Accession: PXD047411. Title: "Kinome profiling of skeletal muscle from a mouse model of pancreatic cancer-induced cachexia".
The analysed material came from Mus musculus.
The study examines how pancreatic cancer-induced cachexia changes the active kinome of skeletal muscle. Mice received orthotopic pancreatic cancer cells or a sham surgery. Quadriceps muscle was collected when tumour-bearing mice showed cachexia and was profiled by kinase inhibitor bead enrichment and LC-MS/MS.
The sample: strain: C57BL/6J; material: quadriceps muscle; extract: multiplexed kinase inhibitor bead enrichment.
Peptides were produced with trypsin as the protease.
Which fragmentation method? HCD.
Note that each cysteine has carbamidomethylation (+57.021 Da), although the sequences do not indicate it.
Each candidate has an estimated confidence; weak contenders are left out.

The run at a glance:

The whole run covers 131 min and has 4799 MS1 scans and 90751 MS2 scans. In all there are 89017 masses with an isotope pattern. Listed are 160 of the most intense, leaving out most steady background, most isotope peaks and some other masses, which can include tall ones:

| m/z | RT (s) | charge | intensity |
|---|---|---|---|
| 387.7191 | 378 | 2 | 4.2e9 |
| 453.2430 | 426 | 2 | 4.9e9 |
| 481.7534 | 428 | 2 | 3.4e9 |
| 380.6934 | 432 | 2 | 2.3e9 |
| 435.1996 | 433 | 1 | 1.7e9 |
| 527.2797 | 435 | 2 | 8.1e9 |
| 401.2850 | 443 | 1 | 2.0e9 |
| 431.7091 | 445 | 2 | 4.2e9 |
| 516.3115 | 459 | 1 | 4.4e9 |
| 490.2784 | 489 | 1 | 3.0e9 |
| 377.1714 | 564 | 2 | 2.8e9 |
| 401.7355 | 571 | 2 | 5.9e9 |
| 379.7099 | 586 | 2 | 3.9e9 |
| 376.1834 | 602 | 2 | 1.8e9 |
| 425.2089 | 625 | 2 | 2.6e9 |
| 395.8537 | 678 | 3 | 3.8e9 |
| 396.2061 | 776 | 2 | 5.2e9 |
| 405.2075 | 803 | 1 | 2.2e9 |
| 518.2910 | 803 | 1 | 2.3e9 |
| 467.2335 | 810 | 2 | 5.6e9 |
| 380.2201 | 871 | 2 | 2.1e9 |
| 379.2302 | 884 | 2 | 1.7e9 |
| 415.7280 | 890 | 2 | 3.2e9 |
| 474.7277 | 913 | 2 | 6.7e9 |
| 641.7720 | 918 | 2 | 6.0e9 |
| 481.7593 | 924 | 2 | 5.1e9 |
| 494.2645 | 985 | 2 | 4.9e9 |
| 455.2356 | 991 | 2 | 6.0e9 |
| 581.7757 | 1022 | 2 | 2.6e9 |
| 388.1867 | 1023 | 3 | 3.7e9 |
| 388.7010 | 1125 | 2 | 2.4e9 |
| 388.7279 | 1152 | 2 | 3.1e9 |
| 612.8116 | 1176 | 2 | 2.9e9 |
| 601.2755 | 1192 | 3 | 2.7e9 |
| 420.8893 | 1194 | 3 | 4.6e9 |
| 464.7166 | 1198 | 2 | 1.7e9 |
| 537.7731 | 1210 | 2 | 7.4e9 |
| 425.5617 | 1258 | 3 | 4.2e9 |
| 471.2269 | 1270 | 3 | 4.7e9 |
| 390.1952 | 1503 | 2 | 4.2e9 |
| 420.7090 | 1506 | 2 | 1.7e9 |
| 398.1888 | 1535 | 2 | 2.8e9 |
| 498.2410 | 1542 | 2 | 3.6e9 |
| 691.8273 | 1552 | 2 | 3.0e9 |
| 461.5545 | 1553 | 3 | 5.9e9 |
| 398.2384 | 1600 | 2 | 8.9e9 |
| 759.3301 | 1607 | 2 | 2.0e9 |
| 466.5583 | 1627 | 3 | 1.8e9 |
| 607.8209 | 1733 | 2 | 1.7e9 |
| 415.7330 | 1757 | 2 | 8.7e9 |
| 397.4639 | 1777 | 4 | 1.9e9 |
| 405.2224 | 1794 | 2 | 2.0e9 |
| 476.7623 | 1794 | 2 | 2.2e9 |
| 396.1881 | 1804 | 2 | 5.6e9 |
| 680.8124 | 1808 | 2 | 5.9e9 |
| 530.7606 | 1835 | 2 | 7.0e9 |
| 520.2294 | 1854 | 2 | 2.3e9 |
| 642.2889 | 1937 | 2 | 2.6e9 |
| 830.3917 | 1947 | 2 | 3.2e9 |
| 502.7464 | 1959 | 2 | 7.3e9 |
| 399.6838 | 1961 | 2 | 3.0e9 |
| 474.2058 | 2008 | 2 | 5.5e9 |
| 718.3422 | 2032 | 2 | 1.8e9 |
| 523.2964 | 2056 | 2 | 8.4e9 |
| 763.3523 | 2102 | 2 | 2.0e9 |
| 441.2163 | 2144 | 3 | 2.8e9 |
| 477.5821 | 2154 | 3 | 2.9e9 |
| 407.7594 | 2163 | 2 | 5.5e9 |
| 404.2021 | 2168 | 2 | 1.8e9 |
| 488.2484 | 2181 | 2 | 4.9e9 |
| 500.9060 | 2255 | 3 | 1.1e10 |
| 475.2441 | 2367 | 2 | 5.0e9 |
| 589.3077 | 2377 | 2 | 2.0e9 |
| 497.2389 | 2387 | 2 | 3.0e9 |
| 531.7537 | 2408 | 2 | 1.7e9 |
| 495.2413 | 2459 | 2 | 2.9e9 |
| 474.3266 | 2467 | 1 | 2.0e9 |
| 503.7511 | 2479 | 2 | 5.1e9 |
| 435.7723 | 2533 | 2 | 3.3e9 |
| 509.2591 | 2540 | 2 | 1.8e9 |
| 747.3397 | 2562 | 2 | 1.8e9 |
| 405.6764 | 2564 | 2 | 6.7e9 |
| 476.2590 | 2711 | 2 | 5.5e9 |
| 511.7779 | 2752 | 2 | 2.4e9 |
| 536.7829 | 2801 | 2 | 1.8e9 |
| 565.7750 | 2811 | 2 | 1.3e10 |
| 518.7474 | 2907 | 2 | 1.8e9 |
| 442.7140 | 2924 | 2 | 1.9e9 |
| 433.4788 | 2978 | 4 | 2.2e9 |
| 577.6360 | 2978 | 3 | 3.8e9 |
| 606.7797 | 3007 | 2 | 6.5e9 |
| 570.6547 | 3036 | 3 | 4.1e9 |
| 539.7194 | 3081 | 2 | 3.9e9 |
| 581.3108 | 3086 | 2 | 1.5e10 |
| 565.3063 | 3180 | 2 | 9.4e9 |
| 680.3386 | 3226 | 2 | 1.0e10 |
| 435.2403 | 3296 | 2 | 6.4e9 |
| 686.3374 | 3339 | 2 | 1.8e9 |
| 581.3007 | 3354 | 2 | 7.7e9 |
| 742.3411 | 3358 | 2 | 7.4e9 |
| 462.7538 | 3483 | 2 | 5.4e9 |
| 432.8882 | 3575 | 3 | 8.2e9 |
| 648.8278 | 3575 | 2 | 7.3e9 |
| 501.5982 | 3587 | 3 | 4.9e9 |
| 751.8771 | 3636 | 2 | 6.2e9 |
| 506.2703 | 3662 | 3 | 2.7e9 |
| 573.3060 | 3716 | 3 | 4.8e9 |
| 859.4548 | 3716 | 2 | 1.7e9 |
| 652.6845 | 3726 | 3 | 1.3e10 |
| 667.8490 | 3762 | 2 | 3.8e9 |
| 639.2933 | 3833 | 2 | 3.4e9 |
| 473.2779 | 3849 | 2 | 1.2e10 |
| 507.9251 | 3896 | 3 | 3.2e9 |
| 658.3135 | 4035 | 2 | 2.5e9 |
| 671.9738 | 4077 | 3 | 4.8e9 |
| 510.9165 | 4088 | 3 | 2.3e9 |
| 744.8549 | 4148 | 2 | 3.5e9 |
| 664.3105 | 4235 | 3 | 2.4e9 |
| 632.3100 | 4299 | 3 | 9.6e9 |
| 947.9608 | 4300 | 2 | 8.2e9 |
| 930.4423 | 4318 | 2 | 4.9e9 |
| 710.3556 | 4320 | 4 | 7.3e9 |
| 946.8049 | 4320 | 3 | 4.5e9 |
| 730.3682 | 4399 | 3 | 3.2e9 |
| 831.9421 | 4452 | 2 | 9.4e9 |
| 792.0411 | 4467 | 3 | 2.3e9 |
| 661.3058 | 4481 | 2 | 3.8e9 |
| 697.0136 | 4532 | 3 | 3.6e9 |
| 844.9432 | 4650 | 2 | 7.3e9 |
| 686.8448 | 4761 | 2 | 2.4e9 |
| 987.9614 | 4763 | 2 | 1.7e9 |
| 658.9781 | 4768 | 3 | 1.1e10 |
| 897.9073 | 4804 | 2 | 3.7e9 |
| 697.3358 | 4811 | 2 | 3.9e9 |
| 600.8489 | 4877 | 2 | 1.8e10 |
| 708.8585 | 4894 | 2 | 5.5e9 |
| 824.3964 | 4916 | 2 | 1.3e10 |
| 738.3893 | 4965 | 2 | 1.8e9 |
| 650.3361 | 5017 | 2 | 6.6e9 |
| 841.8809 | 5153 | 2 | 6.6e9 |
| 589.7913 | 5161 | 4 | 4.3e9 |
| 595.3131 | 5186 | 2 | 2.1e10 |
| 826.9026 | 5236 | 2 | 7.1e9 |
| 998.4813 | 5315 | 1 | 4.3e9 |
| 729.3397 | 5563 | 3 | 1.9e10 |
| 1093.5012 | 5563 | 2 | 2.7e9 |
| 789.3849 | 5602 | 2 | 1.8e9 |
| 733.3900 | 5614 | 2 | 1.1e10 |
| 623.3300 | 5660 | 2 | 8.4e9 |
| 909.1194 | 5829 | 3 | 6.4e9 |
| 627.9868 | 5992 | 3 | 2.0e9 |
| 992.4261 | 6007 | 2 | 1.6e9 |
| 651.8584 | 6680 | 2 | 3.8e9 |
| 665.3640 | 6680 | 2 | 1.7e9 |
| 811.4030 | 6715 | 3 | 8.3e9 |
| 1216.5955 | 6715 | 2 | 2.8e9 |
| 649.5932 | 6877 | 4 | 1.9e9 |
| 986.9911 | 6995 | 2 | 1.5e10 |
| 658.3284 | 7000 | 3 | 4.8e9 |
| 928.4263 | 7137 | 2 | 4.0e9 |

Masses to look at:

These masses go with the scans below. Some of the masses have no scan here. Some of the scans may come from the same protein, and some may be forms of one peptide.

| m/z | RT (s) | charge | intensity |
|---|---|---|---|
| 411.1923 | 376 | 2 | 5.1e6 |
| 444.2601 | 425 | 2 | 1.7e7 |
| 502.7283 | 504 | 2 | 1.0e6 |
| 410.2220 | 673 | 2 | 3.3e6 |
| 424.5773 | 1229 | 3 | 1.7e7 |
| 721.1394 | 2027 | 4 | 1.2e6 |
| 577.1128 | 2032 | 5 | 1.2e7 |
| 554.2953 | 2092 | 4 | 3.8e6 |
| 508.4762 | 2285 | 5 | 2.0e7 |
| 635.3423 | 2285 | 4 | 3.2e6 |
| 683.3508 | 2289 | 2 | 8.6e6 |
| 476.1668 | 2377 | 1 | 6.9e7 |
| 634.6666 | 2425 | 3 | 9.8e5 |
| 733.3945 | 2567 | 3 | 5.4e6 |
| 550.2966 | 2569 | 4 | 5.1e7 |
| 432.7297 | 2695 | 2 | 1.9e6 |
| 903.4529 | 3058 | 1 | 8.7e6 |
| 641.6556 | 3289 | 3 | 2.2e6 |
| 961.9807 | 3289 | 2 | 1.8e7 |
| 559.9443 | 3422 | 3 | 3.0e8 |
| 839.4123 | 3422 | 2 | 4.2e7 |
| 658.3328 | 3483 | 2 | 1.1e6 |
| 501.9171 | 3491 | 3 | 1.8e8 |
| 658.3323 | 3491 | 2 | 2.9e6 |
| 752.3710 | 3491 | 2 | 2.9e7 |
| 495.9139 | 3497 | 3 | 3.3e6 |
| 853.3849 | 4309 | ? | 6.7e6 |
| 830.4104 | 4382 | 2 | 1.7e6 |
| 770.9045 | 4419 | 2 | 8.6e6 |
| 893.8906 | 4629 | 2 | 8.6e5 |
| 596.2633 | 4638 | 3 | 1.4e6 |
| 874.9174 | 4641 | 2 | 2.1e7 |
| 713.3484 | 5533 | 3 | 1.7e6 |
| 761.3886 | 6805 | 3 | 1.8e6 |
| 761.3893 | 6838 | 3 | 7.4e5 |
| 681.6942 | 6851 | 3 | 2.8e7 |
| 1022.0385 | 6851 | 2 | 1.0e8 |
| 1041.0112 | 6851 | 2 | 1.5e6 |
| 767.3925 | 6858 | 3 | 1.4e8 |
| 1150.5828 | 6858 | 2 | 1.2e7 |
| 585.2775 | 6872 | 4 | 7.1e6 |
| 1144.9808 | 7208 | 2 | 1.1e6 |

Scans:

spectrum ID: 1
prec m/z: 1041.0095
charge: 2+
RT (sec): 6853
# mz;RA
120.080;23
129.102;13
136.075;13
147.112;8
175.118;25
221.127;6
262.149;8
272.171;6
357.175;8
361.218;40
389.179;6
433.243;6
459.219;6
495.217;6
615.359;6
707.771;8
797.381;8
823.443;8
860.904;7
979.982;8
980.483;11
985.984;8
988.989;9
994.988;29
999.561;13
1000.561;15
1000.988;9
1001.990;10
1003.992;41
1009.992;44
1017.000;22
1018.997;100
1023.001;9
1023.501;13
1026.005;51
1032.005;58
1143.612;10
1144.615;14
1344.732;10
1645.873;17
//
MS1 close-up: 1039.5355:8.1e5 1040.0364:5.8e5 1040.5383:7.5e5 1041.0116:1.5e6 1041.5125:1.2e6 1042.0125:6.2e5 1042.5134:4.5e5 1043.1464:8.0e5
Fragment ions: 175.118 (y1+), 262.149 (y2+), 361.218 (y3+), 797.381 (y14++), 459.219 (y4-NH3+), 988.989 (y18-NH3++), 357.175 (b4-H2O+), 1032.005 (prec-H2O++), 120.080 (imm. F)
Call: SSISIPGPPETLQIFDVSR with a calcium ion in place of two protons (+37.947 Da) (unlocalised)
Conf.: toss-up
Competing matches: none found

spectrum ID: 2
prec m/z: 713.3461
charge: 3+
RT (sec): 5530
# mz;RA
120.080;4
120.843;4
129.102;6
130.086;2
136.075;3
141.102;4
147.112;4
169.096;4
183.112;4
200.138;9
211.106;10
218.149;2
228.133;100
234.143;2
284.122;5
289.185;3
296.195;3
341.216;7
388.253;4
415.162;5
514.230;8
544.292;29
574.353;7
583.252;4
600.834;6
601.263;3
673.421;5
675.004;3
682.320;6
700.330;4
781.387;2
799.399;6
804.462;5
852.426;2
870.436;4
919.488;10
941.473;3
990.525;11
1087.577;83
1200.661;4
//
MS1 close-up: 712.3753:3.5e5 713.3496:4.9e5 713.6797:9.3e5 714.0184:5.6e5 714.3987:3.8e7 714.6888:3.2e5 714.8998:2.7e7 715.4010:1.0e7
Fragment ions: 147.112 (y1+), 234.143 (y2+), 675.004 (y18+++), 700.330 (b6+), 129.102 (y1-H2O+), 130.086 (y1-NH3+), 682.320 (b6-H2O+), 120.080 (imm. F)
Call: DPFDKPSQPGELEILSISK with a calcium ion in place of two protons (+37.947 Da) (unlocalised)
Conf.: toss-up
Competing matches: none found

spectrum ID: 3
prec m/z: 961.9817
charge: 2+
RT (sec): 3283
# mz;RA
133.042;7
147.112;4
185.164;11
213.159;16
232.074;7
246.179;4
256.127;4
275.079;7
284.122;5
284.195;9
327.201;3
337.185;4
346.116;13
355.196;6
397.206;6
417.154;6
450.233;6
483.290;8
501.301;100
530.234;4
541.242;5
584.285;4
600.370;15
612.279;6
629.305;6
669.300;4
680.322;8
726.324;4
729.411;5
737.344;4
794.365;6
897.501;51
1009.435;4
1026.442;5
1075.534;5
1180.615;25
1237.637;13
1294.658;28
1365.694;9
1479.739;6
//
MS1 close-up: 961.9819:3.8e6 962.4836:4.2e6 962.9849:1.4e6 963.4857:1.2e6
Fragment ions: 147.112 (y1+), 246.179 (y2+), 501.301 (y5+), 600.370 (y6+), 729.411 (y7+), 897.501 (y9+), 1180.615 (y12+), 1237.637 (y13+), 1294.658 (y14+), 1365.694 (y15+), 1479.739 (y16+), 213.159 (b2+), 284.195 (b3+), 629.305 (b6+), 483.290 (y5-H2O+), 541.242 (b5-NH3+), 612.279 (b6-NH3+), 669.300 (b7-NH3+), 726.324 (b8-NH3+), 1009.435 (b11-NH3+), 185.164 (a2+), 232.074 (internal AC), 256.127 (internal PGT), 275.079 (internal CN), 284.122 (internal PGE), 346.116 (internal ACN), 355.196 (internal VPGT), 397.206 (internal PAEV), 417.154 (internal ACNA), 133.042 (imm. C(cam))
Call: VLACNAGGPGEPAEVPGTVK
Conf.: near certain
Competing matches: none found

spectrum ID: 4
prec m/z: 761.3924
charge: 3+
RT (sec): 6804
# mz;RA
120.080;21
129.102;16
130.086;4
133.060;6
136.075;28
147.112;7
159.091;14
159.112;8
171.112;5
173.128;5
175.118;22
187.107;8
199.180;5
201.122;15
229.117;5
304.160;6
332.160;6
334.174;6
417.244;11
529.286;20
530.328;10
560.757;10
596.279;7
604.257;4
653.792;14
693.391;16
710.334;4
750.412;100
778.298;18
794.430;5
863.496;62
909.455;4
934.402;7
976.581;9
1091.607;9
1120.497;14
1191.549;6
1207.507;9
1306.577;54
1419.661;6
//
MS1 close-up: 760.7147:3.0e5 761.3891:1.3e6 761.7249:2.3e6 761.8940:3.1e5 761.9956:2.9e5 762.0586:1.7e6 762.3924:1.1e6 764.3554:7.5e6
Fragment ions: 175.118 (y1+), 304.160 (y2+), 417.244 (y3+), 530.328 (y4+), 693.391 (y5+), 750.412 (y6+), 863.496 (y7+), 976.581 (y8+), 1091.607 (y9+), 187.107 (b2+), 529.286 (b4+), 794.430 (b7+), 909.455 (b8+), 560.757 (b11++), 1191.549 (b12+), 596.279 (b12++), 1306.577 (b13+), 653.792 (b13++), 1419.661 (b14+), 710.334 (b14++), 159.112 (a2+), 171.112 (internal LG), 201.122 (internal DI-CO), 229.117 (internal DI), 334.174 (internal LGY), 136.075 (imm. Y), 159.091 (imm. W)
Call: VSWRPPADD(-18.01)GGADILGYILER
Conf.: likely
Competing matches: VSWRPPAD(-18.01)DGGADILGYILER (long shot)

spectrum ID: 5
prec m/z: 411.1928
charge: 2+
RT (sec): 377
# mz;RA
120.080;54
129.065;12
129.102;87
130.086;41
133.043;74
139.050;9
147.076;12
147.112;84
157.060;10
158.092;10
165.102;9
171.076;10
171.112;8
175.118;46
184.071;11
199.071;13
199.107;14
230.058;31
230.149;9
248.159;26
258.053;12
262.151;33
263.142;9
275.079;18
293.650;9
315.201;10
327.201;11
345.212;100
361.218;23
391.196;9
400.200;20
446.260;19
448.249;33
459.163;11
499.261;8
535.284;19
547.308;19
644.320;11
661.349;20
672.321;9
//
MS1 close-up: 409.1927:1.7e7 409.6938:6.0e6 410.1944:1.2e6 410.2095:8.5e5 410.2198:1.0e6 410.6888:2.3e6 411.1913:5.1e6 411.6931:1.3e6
Fragment ions: 147.112 (y1+), 248.159 (y2+), 345.212 (y3+), 446.260 (y4+), 547.308 (y5+), 661.349 (y6+), 275.079 (b2+), 129.102 (y1-H2O+), 130.086 (y1-NH3+), 230.149 (y2-H2O+), 327.201 (y3-H2O+), 644.320 (y6-NH3+), 258.053 (b2-NH3+), 459.163 (b4-H2O+), 133.043 (a1+), 171.112 (internal TP-CO), 199.107 (internal TP)
Call: CNTTPTK
Conf.: near certain
Competing matches: none found

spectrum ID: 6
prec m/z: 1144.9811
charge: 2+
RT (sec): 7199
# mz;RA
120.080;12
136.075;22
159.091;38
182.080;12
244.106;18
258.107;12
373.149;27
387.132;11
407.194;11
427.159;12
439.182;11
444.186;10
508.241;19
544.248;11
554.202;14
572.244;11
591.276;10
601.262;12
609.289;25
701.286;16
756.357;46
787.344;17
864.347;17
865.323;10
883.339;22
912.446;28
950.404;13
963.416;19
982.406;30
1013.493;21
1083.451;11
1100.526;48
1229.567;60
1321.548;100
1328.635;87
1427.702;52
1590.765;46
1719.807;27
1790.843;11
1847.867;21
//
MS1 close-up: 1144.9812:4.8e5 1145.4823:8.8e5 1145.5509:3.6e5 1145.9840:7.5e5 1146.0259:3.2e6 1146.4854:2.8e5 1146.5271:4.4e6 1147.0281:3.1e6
Fragment ions: 182.080 (y1+), 1321.548 (y13+), 387.132 (b4-H2O+), 601.262 (b6-H2O+), 787.344 (b7-H2O+), 950.404 (b8-H2O+), 439.182 (internal PPED), 136.075 (imm. Y), 159.091 (imm. W)
Call: DGMTLTWYPPEDDGGSQVTGY
Conf.: toss-up
Competing matches: none found

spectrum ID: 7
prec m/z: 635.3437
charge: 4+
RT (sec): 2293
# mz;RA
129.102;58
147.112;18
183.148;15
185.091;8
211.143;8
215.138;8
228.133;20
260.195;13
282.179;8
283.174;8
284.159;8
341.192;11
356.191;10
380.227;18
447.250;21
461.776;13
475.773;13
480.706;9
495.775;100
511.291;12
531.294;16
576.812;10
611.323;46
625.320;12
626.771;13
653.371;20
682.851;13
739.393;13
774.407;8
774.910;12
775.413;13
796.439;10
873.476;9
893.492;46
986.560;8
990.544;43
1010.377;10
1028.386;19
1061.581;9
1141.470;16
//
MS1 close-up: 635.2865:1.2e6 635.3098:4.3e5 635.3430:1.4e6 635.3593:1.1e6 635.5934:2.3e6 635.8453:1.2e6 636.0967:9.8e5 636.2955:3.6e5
Fragment ions: 611.323 (y5+), 796.439 (y7+), 893.492 (y8+), 447.250 (y8++), 990.544 (y9+), 495.775 (y9++), 1061.581 (y10+), 531.294 (y10++), 185.091 (b2+), 341.192 (b3+), 653.371 (b6+), 475.773 (b9++), 511.291 (b10++), 576.812 (b11++), 682.851 (b13++), 739.393 (b14++), 774.910 (b15++), 625.320 (b12-H2O++), 183.148 (internal PI-CO), 211.143 (internal PI), 282.179 (internal PIA), 283.174 (internal PGK), 380.227 (internal PPGK), 775.413 (b15++ iso1)
Call: PSRPSKPTVAMDPIAPPGKPQNPR
Conf.: near certain
Competing matches: none found

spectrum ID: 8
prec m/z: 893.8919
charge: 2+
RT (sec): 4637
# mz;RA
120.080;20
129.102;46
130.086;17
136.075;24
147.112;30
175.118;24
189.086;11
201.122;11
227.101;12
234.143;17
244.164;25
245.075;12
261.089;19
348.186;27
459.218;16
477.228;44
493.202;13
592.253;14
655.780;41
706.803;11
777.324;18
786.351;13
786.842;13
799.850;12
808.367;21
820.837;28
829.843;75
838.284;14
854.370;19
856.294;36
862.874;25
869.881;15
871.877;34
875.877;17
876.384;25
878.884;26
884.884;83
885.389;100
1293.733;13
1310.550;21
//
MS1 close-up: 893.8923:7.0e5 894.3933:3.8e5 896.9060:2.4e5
Fragment ions: 147.112 (y1+), 234.143 (y2+), 348.186 (y4+), 477.228 (y5+), 592.253 (y6+), 856.294 (y8+), 706.803 (y13++), 799.850 (y15++), 189.086 (b2+), 1310.550 (b12+), 129.102 (y1-H2O+), 130.086 (y1-NH3+), 459.218 (y5-H2O+), 838.284 (y8-H2O+), 884.884 (prec-H2O++), 201.122 (internal SL), 245.075 (internal DE), 885.389 (prec-H2O++ iso1)
Call: TSVSLAWSVPEDEGGSK with a calcium ion in place of two protons (+37.947 Da) (unlocalised)
Conf.: very likely
Competing matches: none found

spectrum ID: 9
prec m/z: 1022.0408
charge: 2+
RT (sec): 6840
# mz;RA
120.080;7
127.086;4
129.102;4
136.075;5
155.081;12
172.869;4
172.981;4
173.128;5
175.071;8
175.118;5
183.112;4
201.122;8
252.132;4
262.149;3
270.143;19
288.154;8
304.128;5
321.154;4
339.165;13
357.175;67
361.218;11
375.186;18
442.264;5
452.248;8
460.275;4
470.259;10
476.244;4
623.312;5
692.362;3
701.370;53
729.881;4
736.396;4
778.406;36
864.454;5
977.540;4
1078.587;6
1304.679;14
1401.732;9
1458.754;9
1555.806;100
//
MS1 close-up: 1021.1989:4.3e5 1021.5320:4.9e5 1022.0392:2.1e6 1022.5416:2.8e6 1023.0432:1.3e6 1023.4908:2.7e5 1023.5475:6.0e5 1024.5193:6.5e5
Fragment ions: 175.118 (y1+), 262.149 (y2+), 361.218 (y3+), 476.244 (y4+), 623.312 (y5+), 736.396 (y6+), 864.454 (y7+), 977.540 (y8+), 1078.587 (y9+), 1304.679 (y11+), 1401.732 (y12+), 701.370 (y12++), 1458.754 (y13+), 729.881 (y13++), 1555.806 (y14+), 778.406 (y14++), 175.071 (b2+), 288.154 (b3+), 375.186 (b4+), 692.362 (y12-H2O++), 270.143 (b3-H2O+), 357.175 (b4-H2O+), 470.259 (b5-H2O+), 127.086 (internal PG-CO), 155.081 (internal PG), 173.128 (internal SI-CO), 183.112 (internal SI-H2O), 201.122 (internal SI), 252.132 (internal PGP), 120.080 (imm. F)
Call: SSISIPGPPETLQIFDVSR
Conf.: near certain
Competing matches: none found

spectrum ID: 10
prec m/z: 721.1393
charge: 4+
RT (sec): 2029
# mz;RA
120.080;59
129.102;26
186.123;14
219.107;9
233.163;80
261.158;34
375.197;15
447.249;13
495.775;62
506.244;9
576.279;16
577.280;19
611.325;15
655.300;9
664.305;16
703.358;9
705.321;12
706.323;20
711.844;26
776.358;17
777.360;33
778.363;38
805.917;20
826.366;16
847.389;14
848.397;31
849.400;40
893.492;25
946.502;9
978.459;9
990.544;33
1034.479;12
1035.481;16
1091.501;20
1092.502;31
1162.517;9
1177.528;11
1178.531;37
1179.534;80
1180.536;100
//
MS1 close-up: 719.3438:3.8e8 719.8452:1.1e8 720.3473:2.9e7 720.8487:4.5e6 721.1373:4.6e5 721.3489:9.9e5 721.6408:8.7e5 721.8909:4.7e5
Relative to scan 7, the neutral mass is about 343.18 Da heavier. The peaks in common include scan 7's y5+, y8+, y8++, y9+ and y9++. Moved by the same mass, divided by the ion's charge: scan 7's b15++ to 946.502 (b19++ here).
Fragment ions: 611.325 (y5+), 893.492 (y8+), 447.249 (y8++), 990.544 (y9+), 495.775 (y9++), 805.917 (b16++), 946.502 (b19++)
Call: GTGKPSRPSKPTVAMDPIAPPGKPQNPR
Conf.: toss-up
Competing matches: none found

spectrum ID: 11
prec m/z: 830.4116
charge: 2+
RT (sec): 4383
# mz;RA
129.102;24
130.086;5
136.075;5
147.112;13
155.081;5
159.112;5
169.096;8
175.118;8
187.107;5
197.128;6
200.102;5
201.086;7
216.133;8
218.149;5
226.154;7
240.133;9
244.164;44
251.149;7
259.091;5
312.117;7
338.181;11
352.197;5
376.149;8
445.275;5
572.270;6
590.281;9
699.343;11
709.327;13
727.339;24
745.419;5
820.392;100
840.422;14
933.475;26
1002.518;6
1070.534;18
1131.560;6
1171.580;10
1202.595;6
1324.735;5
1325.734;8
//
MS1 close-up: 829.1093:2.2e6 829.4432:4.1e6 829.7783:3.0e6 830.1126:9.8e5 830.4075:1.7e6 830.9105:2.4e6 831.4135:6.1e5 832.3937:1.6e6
Fragment ions: 175.118 (y1+), 338.181 (y2+), 820.392 (y7+), 933.475 (y8+), 1070.534 (y9+), 1171.580 (y10+), 376.149 (b3+), 590.281 (b5+), 727.339 (b6+), 840.422 (b7+), 572.270 (b5-H2O+), 709.327 (b6-H2O+), 699.343 (a6+), 197.128 (internal T(-18.01)L), 201.086 (internal AE), 251.149 (internal HL), 352.197 (internal LTH), 136.075 (imm. Y)
Call: EYT(-18.01)LTHLPQGAEYR
Conf.: toss-up
Competing matches: E(-18.01)YTLTHLPQGAEYR (long shot)

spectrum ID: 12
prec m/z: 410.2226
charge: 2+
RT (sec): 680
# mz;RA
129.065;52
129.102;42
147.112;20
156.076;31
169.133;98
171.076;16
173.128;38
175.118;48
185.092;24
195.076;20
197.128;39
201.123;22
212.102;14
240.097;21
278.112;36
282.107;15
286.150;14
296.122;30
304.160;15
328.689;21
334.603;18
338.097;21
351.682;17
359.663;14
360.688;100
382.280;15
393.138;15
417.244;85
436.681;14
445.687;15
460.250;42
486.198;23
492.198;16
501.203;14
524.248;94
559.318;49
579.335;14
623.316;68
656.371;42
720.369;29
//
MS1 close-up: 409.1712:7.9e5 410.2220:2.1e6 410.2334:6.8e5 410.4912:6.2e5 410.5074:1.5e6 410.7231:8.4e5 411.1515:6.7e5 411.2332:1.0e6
Fragment ions: 175.118 (y1+), 524.248 (y4+), 623.316 (y5+), 720.369 (y6+), 360.688 (y6++), 197.128 (b2+), 460.250 (y4-CH4SO+), 559.318 (y5-CH4SO+), 656.371 (y6-CH4SO+), 328.689 (y6-CH4SO++), 351.682 (y6-H2O++), 169.133 (a2+)
Call: VPVTM(+15.99)TR
Conf.: very likely
Competing matches: none found

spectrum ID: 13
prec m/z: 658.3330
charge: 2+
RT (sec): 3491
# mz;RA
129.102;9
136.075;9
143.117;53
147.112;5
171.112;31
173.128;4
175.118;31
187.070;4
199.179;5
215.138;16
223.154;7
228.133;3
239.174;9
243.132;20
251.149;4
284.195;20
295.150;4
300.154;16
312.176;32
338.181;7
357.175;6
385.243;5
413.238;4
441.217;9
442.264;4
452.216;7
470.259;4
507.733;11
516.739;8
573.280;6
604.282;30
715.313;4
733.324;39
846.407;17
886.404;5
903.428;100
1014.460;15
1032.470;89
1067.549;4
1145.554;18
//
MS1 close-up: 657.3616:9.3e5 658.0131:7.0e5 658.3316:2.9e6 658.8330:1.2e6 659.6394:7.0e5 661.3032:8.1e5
Fragment ions: 175.118 (y1+), 312.176 (y2+), 441.217 (y3+), 604.282 (y4+), 733.324 (y5+), 846.407 (y6+), 903.428 (y7+), 452.216 (y7++), 1032.470 (y8+), 516.739 (y8++), 1145.554 (y9+), 573.280 (y9++), 171.112 (b2+), 284.195 (b3+), 413.238 (b4+), 470.259 (b5+), 295.150 (y2-NH3+), 715.313 (y5-H2O+), 886.404 (y7-NH3+), 1014.460 (y8-H2O+), 507.733 (y8-H2O++), 143.117 (a2+), 385.243 (a4+), 442.264 (a5+), 187.070 (internal EG), 215.138 (internal IE-CO), 243.132 (internal IE), 300.154 (internal IEG), 136.075 (imm. Y)
Call: GLIEGLEYEHR
Conf.: near certain
Competing matches: none found

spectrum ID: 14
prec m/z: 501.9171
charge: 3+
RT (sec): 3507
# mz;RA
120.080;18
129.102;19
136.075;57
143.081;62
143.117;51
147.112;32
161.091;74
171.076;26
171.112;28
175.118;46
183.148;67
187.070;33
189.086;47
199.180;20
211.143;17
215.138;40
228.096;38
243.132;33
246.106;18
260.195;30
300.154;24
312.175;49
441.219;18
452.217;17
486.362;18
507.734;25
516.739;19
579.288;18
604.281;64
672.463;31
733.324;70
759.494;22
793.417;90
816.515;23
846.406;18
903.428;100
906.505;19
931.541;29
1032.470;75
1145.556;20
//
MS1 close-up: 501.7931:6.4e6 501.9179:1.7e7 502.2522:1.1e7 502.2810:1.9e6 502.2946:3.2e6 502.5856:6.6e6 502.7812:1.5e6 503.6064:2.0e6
Relative to scan 13, the neutral mass is about 188.08 Da heavier. The two peak together, so the shorter may have broken off the longer in the ion source. Recurring here: that scan's y4+, y5+, y6+, y7+, y7++, y8+, y8++ and y9+.
Fragment ions: 175.118 (y1+), 312.175 (y2+), 441.219 (y3+), 604.281 (y4+), 733.324 (y5+), 846.406 (y6+), 903.428 (y7+), 452.217 (y7++), 1032.470 (y8+), 516.739 (y8++), 1145.556 (y9+), 189.086 (b2+), 246.106 (b3+), 507.734 (y8-H2O++), 171.076 (b2-H2O+), 228.096 (b3-H2O+), 161.091 (a2+), 143.117 (internal GL-CO), 171.112 (internal GL), 215.138 (internal IE-CO), 243.132 (internal IE), 300.154 (internal IEG), 136.075 (imm. Y)
Call: STGLIEGLEYEHR
Conf.: near certain
Competing matches: none found
Probable second peptide in the scan: ADGSSVLIIK (2+), giving 147.112 (y1+), 187.070 (b2+), 260.195 (y2+), 486.362 (y4+), 672.463 (y6+), 759.494 (y7+), 816.515 (y8+), 931.541 (y9+)

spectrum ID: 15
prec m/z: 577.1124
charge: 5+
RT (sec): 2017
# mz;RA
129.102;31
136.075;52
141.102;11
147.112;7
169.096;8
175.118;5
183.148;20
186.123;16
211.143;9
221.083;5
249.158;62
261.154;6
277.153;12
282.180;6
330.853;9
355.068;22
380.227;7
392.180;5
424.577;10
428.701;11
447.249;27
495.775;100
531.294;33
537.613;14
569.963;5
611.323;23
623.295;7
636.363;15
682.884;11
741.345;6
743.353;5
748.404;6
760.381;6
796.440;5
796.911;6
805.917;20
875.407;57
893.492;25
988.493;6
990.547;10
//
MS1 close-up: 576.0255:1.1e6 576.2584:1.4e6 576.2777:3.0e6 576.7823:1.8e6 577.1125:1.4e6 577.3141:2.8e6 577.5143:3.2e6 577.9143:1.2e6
Against scan 7, the neutral mass is about 343.18 Da heavier. The peaks in common include scan 7's y5+, y7+, y8+, y8++, y9+, y9++ and y10++. Shifted by that mass, divided by the ion's charge: scan 7's b10++ to 682.884 (b14++ here), b11++ to 748.404 (b15++ here).
Fragment ions: 175.118 (y1+), 611.323 (y5+), 796.440 (y7+), 893.492 (y8+), 447.249 (y8++), 990.547 (y9+), 495.775 (y9++), 330.853 (y9+++), 531.294 (y10++), 636.363 (y12++), 424.577 (y12+++), 682.884 (b14++), 748.404 (b15++), 805.917 (b16++), 537.613 (b16+++), 569.963 (b17+++), 796.911 (b16-H2O++), 141.102 (internal AP-CO), 169.096 (internal AP), 183.148 (internal PI-CO), 186.123 (internal GK), 211.143 (internal PI), 282.180 (internal PIA), 380.227 (internal PPGK)
Call: GTGKPSRPSKPTVAMDPIAPPGKPQNPR
Conf.: very likely
Competing matches: none found
Probable second peptide in the scan: YIDQEELNK (2+), giving 147.112 (y1+), 261.154 (y2+), 277.153 (b2+), 392.180 (b3+), 760.381 (y6+), 875.407 (y7+), 988.493 (y8+)

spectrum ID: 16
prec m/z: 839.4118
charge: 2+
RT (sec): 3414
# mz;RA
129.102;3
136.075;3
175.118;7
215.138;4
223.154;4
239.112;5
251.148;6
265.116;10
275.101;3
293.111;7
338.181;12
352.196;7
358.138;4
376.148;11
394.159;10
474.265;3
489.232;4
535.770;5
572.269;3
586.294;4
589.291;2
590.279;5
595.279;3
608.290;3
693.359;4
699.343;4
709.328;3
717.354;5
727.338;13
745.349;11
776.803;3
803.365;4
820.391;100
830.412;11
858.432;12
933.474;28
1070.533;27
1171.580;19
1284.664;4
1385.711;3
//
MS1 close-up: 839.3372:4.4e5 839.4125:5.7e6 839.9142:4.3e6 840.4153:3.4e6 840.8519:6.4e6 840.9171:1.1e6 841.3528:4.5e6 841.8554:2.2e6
Fragment ions: 175.118 (y1+), 338.181 (y2+), 595.279 (y5+), 820.391 (y7+), 933.474 (y8+), 1070.533 (y9+), 535.770 (y9++), 1171.580 (y10+), 586.294 (y10++), 1284.664 (y11+), 1385.711 (y12+), 693.359 (y12++), 293.111 (b2+), 394.159 (b3+), 608.290 (b5+), 745.349 (b6+), 858.432 (b7+), 803.365 (y7-NH3+), 275.101 (b2-H2O+), 376.148 (b3-H2O+), 489.232 (b4-H2O+), 590.279 (b5-H2O+), 727.338 (b6-H2O+), 265.116 (a2+), 717.354 (a6+), 830.412 (prec-H2O++), 215.138 (internal TL), 223.154 (internal HL-CO), 239.112 (internal TH), 251.148 (internal HL), 352.196 (internal LTH), 136.075 (imm. Y)
Call: EYTLTHLPQGAEYR
Conf.: near certain
Competing matches: none found

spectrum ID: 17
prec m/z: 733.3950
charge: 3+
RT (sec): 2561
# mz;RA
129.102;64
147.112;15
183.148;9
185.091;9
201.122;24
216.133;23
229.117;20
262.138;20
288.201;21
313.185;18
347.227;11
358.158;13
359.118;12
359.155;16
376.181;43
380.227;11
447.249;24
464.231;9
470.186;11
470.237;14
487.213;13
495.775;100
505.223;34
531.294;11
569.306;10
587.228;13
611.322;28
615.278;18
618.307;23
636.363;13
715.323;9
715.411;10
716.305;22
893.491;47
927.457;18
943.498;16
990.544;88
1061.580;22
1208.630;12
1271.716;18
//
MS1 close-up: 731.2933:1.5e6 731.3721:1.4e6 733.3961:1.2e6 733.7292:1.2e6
Relative to scan 7, the neutral mass is about 340.18 Da lighter. Shared peaks include scan 7's b2+, y5+, y8+, y8++, y9+, y9++, y10+ and y10++. Shifted by that mass: scan 7's b6+ to 313.185 (b3+ here).
Fragment ions: 611.322 (y5+), 893.491 (y8+), 447.249 (y8++), 990.544 (y9+), 495.775 (y9++), 1061.580 (y10+), 531.294 (y10++), 1271.716 (y12+), 636.363 (y12++), 943.498 (y18++), 185.091 (b2+), 313.185 (b3+), 927.457 (b9+), 464.231 (b9++), 1208.630 (b12+), 201.122 (internal TV), 216.133 (internal SK), 380.227 (internal PPGK), 615.278 (internal PTVAMD)
Call: PSKPTVAMDPIAPPGKPQNPR
Conf.: very likely
Competing matches: none found

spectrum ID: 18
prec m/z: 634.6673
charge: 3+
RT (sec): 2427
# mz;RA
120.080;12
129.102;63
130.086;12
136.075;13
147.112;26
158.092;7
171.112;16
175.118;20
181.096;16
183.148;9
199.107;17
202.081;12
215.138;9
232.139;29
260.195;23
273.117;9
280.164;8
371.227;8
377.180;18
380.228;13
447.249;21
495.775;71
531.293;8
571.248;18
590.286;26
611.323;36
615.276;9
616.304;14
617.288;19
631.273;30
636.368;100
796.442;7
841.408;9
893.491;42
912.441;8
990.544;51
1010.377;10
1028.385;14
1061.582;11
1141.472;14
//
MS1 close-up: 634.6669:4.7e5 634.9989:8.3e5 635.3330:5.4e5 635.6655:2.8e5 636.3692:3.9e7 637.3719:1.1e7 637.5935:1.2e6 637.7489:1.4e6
Compared with scan 17, this peptide measures about 296.18 Da lighter. Shared peaks include that scan's y5+, y8+, y8++, y9+, y9++, y10+, y10++ and y12++. Shifted by that mass: scan 17's b9+ to 631.273 (b6+ here), b12+ to 912.441 (b9+ here).
Fragment ions: 175.118 (y1+), 611.323 (y5+), 796.442 (y7+), 893.491 (y8+), 447.249 (y8++), 990.544 (y9+), 495.775 (y9++), 1061.582 (y10+), 531.293 (y10++), 636.368 (y12++), 199.107 (b2+), 631.273 (b6+), 841.408 (b8+), 912.441 (b9+), 158.092 (y1-NH3+), 181.096 (b2-H2O+), 280.164 (b3-H2O+), 171.112 (a2+), 380.228 (internal PPGK)
Call: PTVAM(+15.99)DPIAPPGKPQNPR
Conf.: very likely
Competing matches: none found

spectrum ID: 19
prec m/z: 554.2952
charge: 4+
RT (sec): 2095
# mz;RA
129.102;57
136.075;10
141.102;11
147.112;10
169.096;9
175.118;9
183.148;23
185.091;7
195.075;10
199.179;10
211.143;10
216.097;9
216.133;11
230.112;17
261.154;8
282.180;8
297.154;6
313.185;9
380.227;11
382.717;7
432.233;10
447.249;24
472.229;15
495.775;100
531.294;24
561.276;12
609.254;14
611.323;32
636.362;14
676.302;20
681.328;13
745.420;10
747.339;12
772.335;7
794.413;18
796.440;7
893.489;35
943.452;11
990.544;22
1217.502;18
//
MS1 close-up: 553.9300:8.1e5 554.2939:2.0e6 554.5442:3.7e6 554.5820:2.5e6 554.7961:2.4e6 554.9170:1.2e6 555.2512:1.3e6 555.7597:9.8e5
Relative to scan 17, this peptide measures about 15.99 Da heavier. Shared peaks include that scan's b3+, y5+, y8+, y8++, y9+, y9++, y10++ and y12++. Shifted by that mass, divided by the ion's charge: that scan's b9+ to 943.452, b9++ to 472.229.
Fragment ions: 175.118 (y1+), 611.323 (y5+), 796.440 (y7+), 893.489 (y8+), 447.249 (y8++), 990.544 (y9+), 495.775 (y9++), 531.294 (y10++), 636.362 (y12++), 185.091 (b2+), 313.185 (b3+), 943.452 (b9+), 472.229 (b9++), 141.102 (internal AP-CO), 169.096 (internal AP), 183.148 (internal PI-CO), 211.143 (internal PI), 216.133 (internal SK), 282.180 (internal PIA), 380.227 (internal PPGK)
Call: PSKPTVAM(+15.99)DPIAPPGKPQNPR
Conf.: likely
Competing matches: PSKP(+15.99)TVAMDPIAPPGKPQNPR (long shot)

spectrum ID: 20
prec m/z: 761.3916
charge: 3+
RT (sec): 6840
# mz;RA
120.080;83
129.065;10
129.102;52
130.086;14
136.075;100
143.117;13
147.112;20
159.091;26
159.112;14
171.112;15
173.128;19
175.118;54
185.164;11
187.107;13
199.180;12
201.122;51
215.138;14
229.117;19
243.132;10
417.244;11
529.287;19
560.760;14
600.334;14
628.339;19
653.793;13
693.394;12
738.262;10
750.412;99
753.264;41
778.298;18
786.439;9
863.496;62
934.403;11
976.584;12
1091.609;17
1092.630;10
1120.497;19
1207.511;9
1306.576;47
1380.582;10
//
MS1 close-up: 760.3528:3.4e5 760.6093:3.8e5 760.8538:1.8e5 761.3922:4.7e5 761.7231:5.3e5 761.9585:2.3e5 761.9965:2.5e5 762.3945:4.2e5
Fragment ions: 175.118 (y1+), 417.244 (y3+), 693.394 (y5+), 750.412 (y6+), 863.496 (y7+), 976.584 (y8+), 1091.609 (y9+), 187.107 (b2+), 529.287 (b4+), 560.760 (b11++), 1306.576 (b13+), 653.793 (b13++), 159.112 (a2+), 129.065 (internal GA), 143.117 (internal LG-CO), 171.112 (internal LG), 201.122 (internal DI-CO), 215.138 (internal LE-CO), 229.117 (internal DI), 243.132 (internal LE), 136.075 (imm. Y), 159.091 (imm. W)
Call: VSWRPPADD(-18.01)GGADILGYILER
Conf.: toss-up
Competing matches: VSWRPPAD(-18.01)DGGADILGYILER (toss-up)

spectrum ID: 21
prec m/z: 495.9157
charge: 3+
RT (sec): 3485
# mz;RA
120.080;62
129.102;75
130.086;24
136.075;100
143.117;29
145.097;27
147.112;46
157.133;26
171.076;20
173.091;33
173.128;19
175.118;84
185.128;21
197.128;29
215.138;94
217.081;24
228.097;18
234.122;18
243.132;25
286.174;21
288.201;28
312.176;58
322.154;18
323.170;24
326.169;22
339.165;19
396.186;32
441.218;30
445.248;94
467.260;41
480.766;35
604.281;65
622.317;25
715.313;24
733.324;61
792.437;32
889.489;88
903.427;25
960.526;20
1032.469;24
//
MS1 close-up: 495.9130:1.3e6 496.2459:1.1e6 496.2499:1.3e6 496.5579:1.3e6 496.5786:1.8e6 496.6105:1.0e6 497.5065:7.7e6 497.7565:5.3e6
Relative to scan 14, the neutral mass is about 18.00 Da lighter. The peaks in common include that scan's y1+, y2+, y3+, y4+, y5+, y7+ and y8+. Moved by the same mass: scan 14's b2+ to 171.076, b3+ to 228.097.
Fragment ions: 175.118 (y1+), 312.176 (y2+), 441.218 (y3+), 604.281 (y4+), 733.324 (y5+), 903.427 (y7+), 1032.469 (y8+), 171.076 (b2+), 228.097 (b3+), 715.313 (y5-H2O+), 323.170 (b4-H2O+), 622.317 (b7-H2O+), 136.075 (imm. Y)
Call: ST(-18.01)GLIEGLEYEHR
Conf.: toss-up
Competing matches: S(-18.01)TGLIEGLEYEHR (toss-up)

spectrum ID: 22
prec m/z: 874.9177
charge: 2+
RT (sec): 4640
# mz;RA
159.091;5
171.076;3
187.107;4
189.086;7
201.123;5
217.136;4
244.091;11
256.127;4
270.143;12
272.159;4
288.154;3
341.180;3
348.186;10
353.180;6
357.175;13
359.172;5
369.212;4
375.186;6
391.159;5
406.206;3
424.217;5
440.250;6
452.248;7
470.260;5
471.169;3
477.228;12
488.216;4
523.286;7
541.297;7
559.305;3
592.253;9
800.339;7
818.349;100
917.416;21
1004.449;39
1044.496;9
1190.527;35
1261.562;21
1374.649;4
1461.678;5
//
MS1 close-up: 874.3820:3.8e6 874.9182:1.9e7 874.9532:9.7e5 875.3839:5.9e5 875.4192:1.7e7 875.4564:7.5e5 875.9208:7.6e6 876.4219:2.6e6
Against scan 8, this peptide measures about 37.95 Da lighter. The peaks in common include that scan's b2+, y4+, y5+ and y6+. Shifted by that mass: scan 8's y8+ to 818.349.
Fragment ions: 348.186 (y4+), 477.228 (y5+), 592.253 (y6+), 818.349 (y8+), 917.416 (y9+), 1004.449 (y10+), 1190.527 (y11+), 1261.562 (y12+), 1374.649 (y13+), 1461.678 (y14+), 189.086 (b2+), 288.154 (b3+), 375.186 (b4+), 559.305 (b6+), 800.339 (y8-H2O+), 171.076 (b2-H2O+), 270.143 (b3-H2O+), 357.175 (b4-H2O+), 470.260 (b5-H2O+), 541.297 (b6-H2O+), 187.107 (internal SV), 201.123 (internal SL), 244.091 (internal EGG), 272.159 (internal SLA), 471.169 (internal PEDE), 159.091 (imm. W)
Call: TSVSLAWSVPEDEGGSK
Conf.: near certain
Competing matches: none found

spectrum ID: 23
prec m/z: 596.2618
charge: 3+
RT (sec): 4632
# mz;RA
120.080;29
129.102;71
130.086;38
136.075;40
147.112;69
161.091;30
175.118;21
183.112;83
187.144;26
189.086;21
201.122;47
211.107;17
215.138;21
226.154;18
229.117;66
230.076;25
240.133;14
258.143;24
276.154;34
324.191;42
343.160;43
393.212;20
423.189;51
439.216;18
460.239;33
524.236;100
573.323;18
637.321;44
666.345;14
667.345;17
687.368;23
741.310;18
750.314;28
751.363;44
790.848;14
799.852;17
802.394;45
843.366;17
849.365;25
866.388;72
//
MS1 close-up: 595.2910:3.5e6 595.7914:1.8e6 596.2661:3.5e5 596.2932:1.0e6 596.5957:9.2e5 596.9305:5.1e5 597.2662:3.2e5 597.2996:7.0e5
Fragment ions: 147.112 (y1+), 750.314 (y14++), 799.852 (y15++), 843.366 (y16++), 189.086 (b2+), 129.102 (y1-H2O+), 130.086 (y1-NH3+), 741.310 (y14-H2O++), 790.848 (y15-H2O++), 161.091 (a2+)
Call: TSVSLAWSVPEDEGGSK, carrying a calcium ion in place of two protons (+37.947 Da) at an undetermined site
Conf.: toss-up
Competing matches: VTSVEDQKCPDDHEK (long shot)

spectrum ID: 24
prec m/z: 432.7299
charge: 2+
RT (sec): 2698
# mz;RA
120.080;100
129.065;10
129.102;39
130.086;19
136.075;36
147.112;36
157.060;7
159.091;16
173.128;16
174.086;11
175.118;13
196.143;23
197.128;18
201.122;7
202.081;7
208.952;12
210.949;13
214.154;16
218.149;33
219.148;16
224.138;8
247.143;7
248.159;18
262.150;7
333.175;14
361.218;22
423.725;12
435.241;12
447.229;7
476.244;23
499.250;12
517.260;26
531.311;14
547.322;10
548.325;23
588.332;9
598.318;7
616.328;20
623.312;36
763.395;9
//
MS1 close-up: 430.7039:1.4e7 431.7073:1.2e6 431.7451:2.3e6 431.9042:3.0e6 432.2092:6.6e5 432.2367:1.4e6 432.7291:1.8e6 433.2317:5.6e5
Against scan 9, this peptide measures about 1178.62 Da lighter. The peaks in common include that scan's y1+, y2+, y3+, y4+ and y5+.
Fragment ions: 175.118 (y1+), 262.150 (y2+), 361.218 (y3+), 476.244 (y4+), 623.312 (y5+), 224.138 (b2-H2O+), 214.154 (a2+), 423.725 (prec-H2O++), 120.080 (imm. F)
Call: QIFDVSR
Conf.: near certain
Competing matches: none found

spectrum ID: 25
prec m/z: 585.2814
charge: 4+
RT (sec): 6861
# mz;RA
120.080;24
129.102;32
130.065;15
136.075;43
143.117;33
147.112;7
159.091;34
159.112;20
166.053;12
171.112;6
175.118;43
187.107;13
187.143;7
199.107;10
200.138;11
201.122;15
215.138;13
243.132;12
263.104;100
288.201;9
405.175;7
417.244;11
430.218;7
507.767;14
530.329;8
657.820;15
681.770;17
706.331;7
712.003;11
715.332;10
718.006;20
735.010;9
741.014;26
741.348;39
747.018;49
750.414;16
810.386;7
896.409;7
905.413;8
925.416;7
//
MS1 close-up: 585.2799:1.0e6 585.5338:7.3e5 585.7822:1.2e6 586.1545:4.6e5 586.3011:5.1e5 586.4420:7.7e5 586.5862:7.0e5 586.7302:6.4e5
Fragment ions: 175.118 (y1+), 417.244 (y3+), 530.329 (y4+), 750.414 (y6+), 657.820 (y12++), 715.332 (y13++), 905.413 (y17++), 718.006 (y19+++), 747.018 (y20+++), 187.107 (b2+), 681.770 (b13++), 706.331 (y13-H2O++), 896.409 (y17-H2O++), 159.112 (a2+), 143.117 (internal LG-CO), 171.112 (internal LG), 215.138 (internal LE-CO), 243.132 (internal LE), 430.218 (internal SWR), 136.075 (imm. Y), 159.091 (imm. W)
Call: VSWRPPADDGGADILGYILER with a calcium ion in place of two protons (+37.947 Da); the site is not settled
Conf.: very likely
Competing matches: none found

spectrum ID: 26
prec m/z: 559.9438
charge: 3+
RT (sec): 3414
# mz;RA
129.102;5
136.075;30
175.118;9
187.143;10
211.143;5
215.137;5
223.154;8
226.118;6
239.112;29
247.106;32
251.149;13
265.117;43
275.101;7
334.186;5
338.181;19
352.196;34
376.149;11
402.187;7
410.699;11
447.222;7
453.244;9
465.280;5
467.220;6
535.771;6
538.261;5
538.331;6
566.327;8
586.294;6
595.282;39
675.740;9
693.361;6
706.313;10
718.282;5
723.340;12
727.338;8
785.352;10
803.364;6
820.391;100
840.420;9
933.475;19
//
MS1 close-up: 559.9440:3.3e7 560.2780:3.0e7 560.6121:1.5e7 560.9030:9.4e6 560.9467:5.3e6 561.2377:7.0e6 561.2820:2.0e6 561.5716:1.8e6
Same neutral mass as scan 16, in a different charge state and at about the same time. Recurring here: scan 16's y1+, y2+, y5+, y7+, y8+, y9++, y10++ and y12++.
Fragment ions: 175.118 (y1+), 338.181 (y2+), 467.220 (y3+), 538.261 (y4+), 595.282 (y5+), 723.340 (y6+), 820.391 (y7+), 410.699 (y7++), 933.475 (y8+), 535.771 (y9++), 586.294 (y10++), 693.361 (y12++), 706.313 (y6-NH3+), 803.364 (y7-NH3+), 402.187 (y7-NH3++), 275.101 (b2-H2O+), 376.149 (b3-H2O+), 727.338 (b6-H2O+), 840.420 (b7-H2O+), 265.117 (a2+), 187.143 (internal TL-CO), 211.143 (internal LP), 215.137 (internal TL), 223.154 (internal HL-CO), 226.118 (internal PQ), 239.112 (internal TH), 251.149 (internal HL), 334.186 (internal LTH-H2O), 352.196 (internal LTH), 453.244 (internal TLTH), 465.280 (internal LTHL), 136.075 (imm. Y)
Call: EYTLTHLPQGAEYR
Conf.: near certain
Competing matches: none found

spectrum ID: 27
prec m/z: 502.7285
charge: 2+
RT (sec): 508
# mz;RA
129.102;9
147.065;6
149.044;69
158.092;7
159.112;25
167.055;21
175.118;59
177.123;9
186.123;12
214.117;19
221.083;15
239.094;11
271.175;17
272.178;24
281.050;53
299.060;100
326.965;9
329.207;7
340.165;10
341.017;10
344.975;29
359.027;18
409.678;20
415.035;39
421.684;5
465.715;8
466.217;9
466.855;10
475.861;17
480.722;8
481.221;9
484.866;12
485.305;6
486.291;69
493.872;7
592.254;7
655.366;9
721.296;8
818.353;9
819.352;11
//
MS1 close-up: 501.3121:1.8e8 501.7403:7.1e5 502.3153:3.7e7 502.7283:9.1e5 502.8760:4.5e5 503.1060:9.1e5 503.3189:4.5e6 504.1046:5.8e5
Fragment ions: 592.254 (y6+), 721.296 (y7+), 818.353 (y8+), 409.678 (y8++), 129.102 (y1-H2O+), 159.112 (a2+)
Call: SVPEDEGGSK
Conf.: likely
Competing matches: none found

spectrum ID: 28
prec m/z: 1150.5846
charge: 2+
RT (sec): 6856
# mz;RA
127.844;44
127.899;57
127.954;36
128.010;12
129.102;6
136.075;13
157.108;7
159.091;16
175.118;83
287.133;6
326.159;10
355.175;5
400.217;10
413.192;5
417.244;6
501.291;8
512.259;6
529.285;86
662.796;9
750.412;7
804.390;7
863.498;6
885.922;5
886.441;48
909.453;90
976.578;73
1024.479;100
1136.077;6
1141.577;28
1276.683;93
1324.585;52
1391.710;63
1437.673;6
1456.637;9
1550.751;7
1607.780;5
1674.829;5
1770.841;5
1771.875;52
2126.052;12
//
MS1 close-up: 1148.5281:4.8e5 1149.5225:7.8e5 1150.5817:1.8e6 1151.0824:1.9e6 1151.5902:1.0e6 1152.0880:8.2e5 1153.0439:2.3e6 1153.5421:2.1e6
Relative to scan 25, this peptide measures about 37.94 Da lighter. Recurring here: that scan's y1+, y3+ and y6+. Moved by the same mass, divided by the ion's charge: that scan's b13++ to 662.796, y17++ to 886.441.
Fragment ions: 175.118 (y1+), 417.244 (y3+), 750.412 (y6+), 863.498 (y7+), 976.578 (y8+), 1276.683 (y12+), 1391.710 (y13+), 1674.829 (y16+), 1771.875 (y17+), 886.441 (y17++), 529.285 (b4+), 909.453 (b8+), 1024.479 (b9+), 1324.585 (b13+), 662.796 (b13++), 1437.673 (b14+), 1550.751 (b15+), 1607.780 (b16+), 804.390 (b16++), 1770.841 (b17+), 885.922 (b17++), 2126.052 (b20+), 157.108 (y1-H2O+), 287.133 (y2-NH3+), 400.217 (y3-NH3+), 355.175 (b3-H2O+), 512.259 (b4-NH3+), 501.291 (a4+), 1141.577 (prec-H2O++), 136.075 (imm. Y), 159.091 (imm. W)
Call: VSWRPPADDGGADILGYILER
Conf.: near certain
Competing matches: none found

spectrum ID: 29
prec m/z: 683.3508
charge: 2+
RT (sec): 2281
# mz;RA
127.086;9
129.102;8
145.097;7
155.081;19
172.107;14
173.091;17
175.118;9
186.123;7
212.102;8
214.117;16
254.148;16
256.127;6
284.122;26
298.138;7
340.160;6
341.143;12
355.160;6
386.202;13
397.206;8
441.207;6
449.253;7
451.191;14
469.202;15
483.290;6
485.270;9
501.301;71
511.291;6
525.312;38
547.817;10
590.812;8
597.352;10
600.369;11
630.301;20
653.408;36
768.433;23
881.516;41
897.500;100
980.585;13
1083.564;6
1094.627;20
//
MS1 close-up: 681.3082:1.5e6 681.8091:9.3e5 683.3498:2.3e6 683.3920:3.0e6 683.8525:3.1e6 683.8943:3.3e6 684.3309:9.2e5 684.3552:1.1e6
Against scan 3, this peptide measures about 557.26 Da lighter. Recurring here: scan 3's y5+, y6+ and y9+.
Fragment ions: 501.301 (y5+), 600.369 (y6+), 897.500 (y9+), 449.253 (y9++), 1083.564 (y11+), 590.812 (y12++), 340.160 (b5+), 469.202 (b6+), 129.102 (y1-H2O+), 483.290 (y5-H2O+), 451.191 (b6-H2O+), 441.207 (a6+), 212.102 (internal GGP), 254.148 (internal VPG), 256.127 (internal PGT), 284.122 (internal PGE), 298.138 (internal EPA), 341.143 (internal GPGE), 355.160 (internal GEPA), 397.206 (internal PAEV)
Call: AGGPGEPAEVPGTVK
Conf.: very likely
Competing matches: none found

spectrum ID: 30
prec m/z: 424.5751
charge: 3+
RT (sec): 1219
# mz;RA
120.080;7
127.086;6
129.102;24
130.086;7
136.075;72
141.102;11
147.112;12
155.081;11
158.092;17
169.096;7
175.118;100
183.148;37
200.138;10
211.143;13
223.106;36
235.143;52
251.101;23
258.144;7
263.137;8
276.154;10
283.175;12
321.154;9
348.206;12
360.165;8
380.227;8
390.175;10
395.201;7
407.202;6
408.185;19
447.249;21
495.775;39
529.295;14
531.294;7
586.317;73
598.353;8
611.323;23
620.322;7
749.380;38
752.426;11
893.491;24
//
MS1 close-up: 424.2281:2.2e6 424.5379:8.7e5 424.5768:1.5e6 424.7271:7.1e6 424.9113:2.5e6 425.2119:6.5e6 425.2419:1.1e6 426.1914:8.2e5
Compared with scan 17, the neutral mass is about 926.46 Da lighter. Shared peaks include that scan's y5+, y8+, y8++, y9++ and y10++.
Fragment ions: 175.118 (y1+), 611.323 (y5+), 893.491 (y8+), 447.249 (y8++), 495.775 (y9++), 531.294 (y10++), 211.143 (b2+), 158.092 (y1-NH3+), 183.148 (a2+), 283.175 (internal PGK), 380.227 (internal PPGK)
Call: PIAPPGKPQNPR
Conf.: likely
Competing matches: none found

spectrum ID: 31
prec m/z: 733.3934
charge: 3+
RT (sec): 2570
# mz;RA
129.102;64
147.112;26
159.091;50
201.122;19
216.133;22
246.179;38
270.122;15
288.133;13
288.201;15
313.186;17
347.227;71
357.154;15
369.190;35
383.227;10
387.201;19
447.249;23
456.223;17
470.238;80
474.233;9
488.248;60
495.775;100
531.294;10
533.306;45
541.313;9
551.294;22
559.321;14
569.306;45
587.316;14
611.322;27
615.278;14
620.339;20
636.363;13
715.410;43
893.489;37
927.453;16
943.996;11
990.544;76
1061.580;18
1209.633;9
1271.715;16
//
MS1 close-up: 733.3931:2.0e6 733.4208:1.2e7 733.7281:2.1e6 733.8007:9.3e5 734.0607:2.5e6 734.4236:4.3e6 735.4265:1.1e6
The same precursor as scan 17 and at about the same time. Recurring here: scan 17's y8+, y8++, y9+, y9++, y10+, y10++, y12+ and y12++.
Fragment ions: 611.322 (y5+), 893.489 (y8+), 447.249 (y8++), 990.544 (y9+), 495.775 (y9++), 1061.580 (y10+), 531.294 (y10++), 1271.715 (y12+), 636.363 (y12++), 313.186 (b3+), 927.453 (b9+), 369.190 (y3-NH3+), 533.306 (internal PIAPPG), 615.278 (internal PTVAMD)
Call: PSKPTVAMDPIAPPGKPQNPR
Conf.: very likely
Competing matches: none found

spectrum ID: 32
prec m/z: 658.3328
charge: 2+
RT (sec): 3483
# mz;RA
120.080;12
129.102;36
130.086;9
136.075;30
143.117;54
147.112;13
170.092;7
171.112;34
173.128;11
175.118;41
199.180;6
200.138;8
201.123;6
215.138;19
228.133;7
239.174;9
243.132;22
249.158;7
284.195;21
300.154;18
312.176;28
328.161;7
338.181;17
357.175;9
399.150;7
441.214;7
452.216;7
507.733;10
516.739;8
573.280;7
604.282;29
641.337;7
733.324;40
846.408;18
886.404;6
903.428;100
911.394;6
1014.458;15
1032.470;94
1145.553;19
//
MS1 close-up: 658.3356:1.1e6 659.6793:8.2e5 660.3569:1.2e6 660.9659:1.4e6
Same precursor as scan 13 and at about the same time. Recurring here: that scan's y5+, y6+, y7+, y7++, y8+, y8++, y9+ and y9++.
Fragment ions: 175.118 (y1+), 312.176 (y2+), 441.214 (y3+), 604.282 (y4+), 733.324 (y5+), 846.408 (y6+), 903.428 (y7+), 452.216 (y7++), 1032.470 (y8+), 516.739 (y8++), 1145.553 (y9+), 573.280 (y9++), 171.112 (b2+), 284.195 (b3+), 886.404 (y7-NH3+), 1014.458 (y8-H2O+), 507.733 (y8-H2O++), 143.117 (a2+), 215.138 (internal IE-CO), 243.132 (internal IE), 300.154 (internal IEG), 136.075 (imm. Y)
Call: GLIEGLEYEHR
Conf.: near certain
Competing matches: none found

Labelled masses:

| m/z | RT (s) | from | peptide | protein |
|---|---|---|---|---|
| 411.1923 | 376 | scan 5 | CNTTPTK | Ttn |
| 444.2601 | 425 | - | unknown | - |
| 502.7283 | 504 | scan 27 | SVPEDEGGSK (uncertain) | Ttn, if the peptide is right |
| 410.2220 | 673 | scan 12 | VPVTM(+15.99)TR | Ttn |
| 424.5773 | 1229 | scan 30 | PIAPPGKPQNPR (uncertain) | Ttn, if the peptide is right |
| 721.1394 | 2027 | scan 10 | GTGKPSRPSKPTVAMDPIAPPGKPQNPR (uncertain) | Ttn, if the peptide is right |
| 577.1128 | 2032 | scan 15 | GTGKPSRPSKPTVAMDPIAPPGKPQNPR | Ttn |
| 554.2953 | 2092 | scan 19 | PSKPTVAM(+15.99)DPIAPPGKPQNPR (site uncertain) | Ttn |
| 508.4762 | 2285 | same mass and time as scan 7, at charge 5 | PSRPSKPTVAMDPIAPPGKPQNPR | Ttn |
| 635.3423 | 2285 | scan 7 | PSRPSKPTVAMDPIAPPGKPQNPR | Ttn |
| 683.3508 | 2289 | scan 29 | AGGPGEPAEVPGTVK | Ttn |
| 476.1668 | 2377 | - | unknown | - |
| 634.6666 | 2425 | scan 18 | PTVAM(+15.99)DPIAPPGKPQNPR | Ttn |
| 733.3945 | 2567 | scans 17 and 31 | PSKPTVAMDPIAPPGKPQNPR | Ttn |
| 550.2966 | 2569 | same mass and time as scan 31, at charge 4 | PSKPTVAMDPIAPPGKPQNPR | Ttn |
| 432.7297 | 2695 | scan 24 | QIFDVSR | Ttn |
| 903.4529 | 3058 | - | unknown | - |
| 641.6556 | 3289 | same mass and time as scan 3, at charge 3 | VLACNAGGPGEPAEVPGTVK | Ttn |
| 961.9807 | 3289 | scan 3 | VLACNAGGPGEPAEVPGTVK | Ttn |
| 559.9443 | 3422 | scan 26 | EYTLTHLPQGAEYR | Ttn |
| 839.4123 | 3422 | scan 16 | EYTLTHLPQGAEYR | Ttn |
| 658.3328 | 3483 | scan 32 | GLIEGLEYEHR | Ttn |
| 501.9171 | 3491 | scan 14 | STGLIEGLEYEHR | Ttn |
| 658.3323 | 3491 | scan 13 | GLIEGLEYEHR | Ttn |
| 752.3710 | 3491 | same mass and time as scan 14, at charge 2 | STGLIEGLEYEHR | Ttn |
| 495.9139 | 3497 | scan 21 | ST(-18.01)GLIEGLEYEHR (site uncertain) | Ttn |
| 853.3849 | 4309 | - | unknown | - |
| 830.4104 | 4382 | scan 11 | EYT(-18.01)LTHLPQGAEYR (site uncertain) | Ttn |
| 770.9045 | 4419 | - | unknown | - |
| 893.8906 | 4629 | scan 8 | TSVSLAWSVPEDEGGSK with a calcium ion in place of two protons (+37.947 Da); the site is not settled | Ttn |
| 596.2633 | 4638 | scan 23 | TSVSLAWSVPEDEGGSK plus a calcium ion in place of two protons (+37.947 Da), site not determined (only a guess) | Ttn, if the peptide is right |
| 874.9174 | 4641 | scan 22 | TSVSLAWSVPEDEGGSK | Ttn |
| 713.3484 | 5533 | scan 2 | DPFDKPSQPGELEILSISK plus a calcium ion in place of two protons (+37.947 Da), site not determined (only a guess) | Ttn, if the peptide is right |
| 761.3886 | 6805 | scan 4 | VSWRPPADD(-18.01)GGADILGYILER (site uncertain) | Ttn |
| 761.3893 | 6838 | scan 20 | VSWRPPADD(-18.01)GGADILGYILER (site uncertain) | Ttn |
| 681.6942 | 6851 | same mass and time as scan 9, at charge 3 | SSISIPGPPETLQIFDVSR | Ttn |
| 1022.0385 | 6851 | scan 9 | SSISIPGPPETLQIFDVSR | Ttn |
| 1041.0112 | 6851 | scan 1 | SSISIPGPPETLQIFDVSR, carrying a calcium ion in place of two protons (+37.947 Da) at an undetermined site (only a guess) | Ttn, if the peptide is right |
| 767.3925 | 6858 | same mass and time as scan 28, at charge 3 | VSWRPPADDGGADILGYILER | Ttn |
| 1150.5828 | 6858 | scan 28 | VSWRPPADDGGADILGYILER | Ttn |
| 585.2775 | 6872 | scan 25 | VSWRPPADDGGADILGYILER plus a calcium ion in place of two protons (+37.947 Da), site not determined | Ttn |
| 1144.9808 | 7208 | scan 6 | DGMTLTWYPPEDDGGSQVTGY (uncertain) | Ttn, if the peptide is right |

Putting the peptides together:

- Scans 3, 4, 5, 7, 8, 9, 11, 12, 13, 14, 15, 16, 17, 18, 19, 20, 21, 22, 24, 25, 26, 28, 29, 31 and 32: 15 peptides of Titin (Ttn, A2ASS6). These scans cover residues 31716-31734, 31773-31779, 31782-31794, 31802-31829, 31836-31852, 31871-31877, 31880-31893, 31896-31915 and 32036-32056 of its 35213 residues. Scans 1, 2, 6, 10, 23, 27 and 30 may belong here too.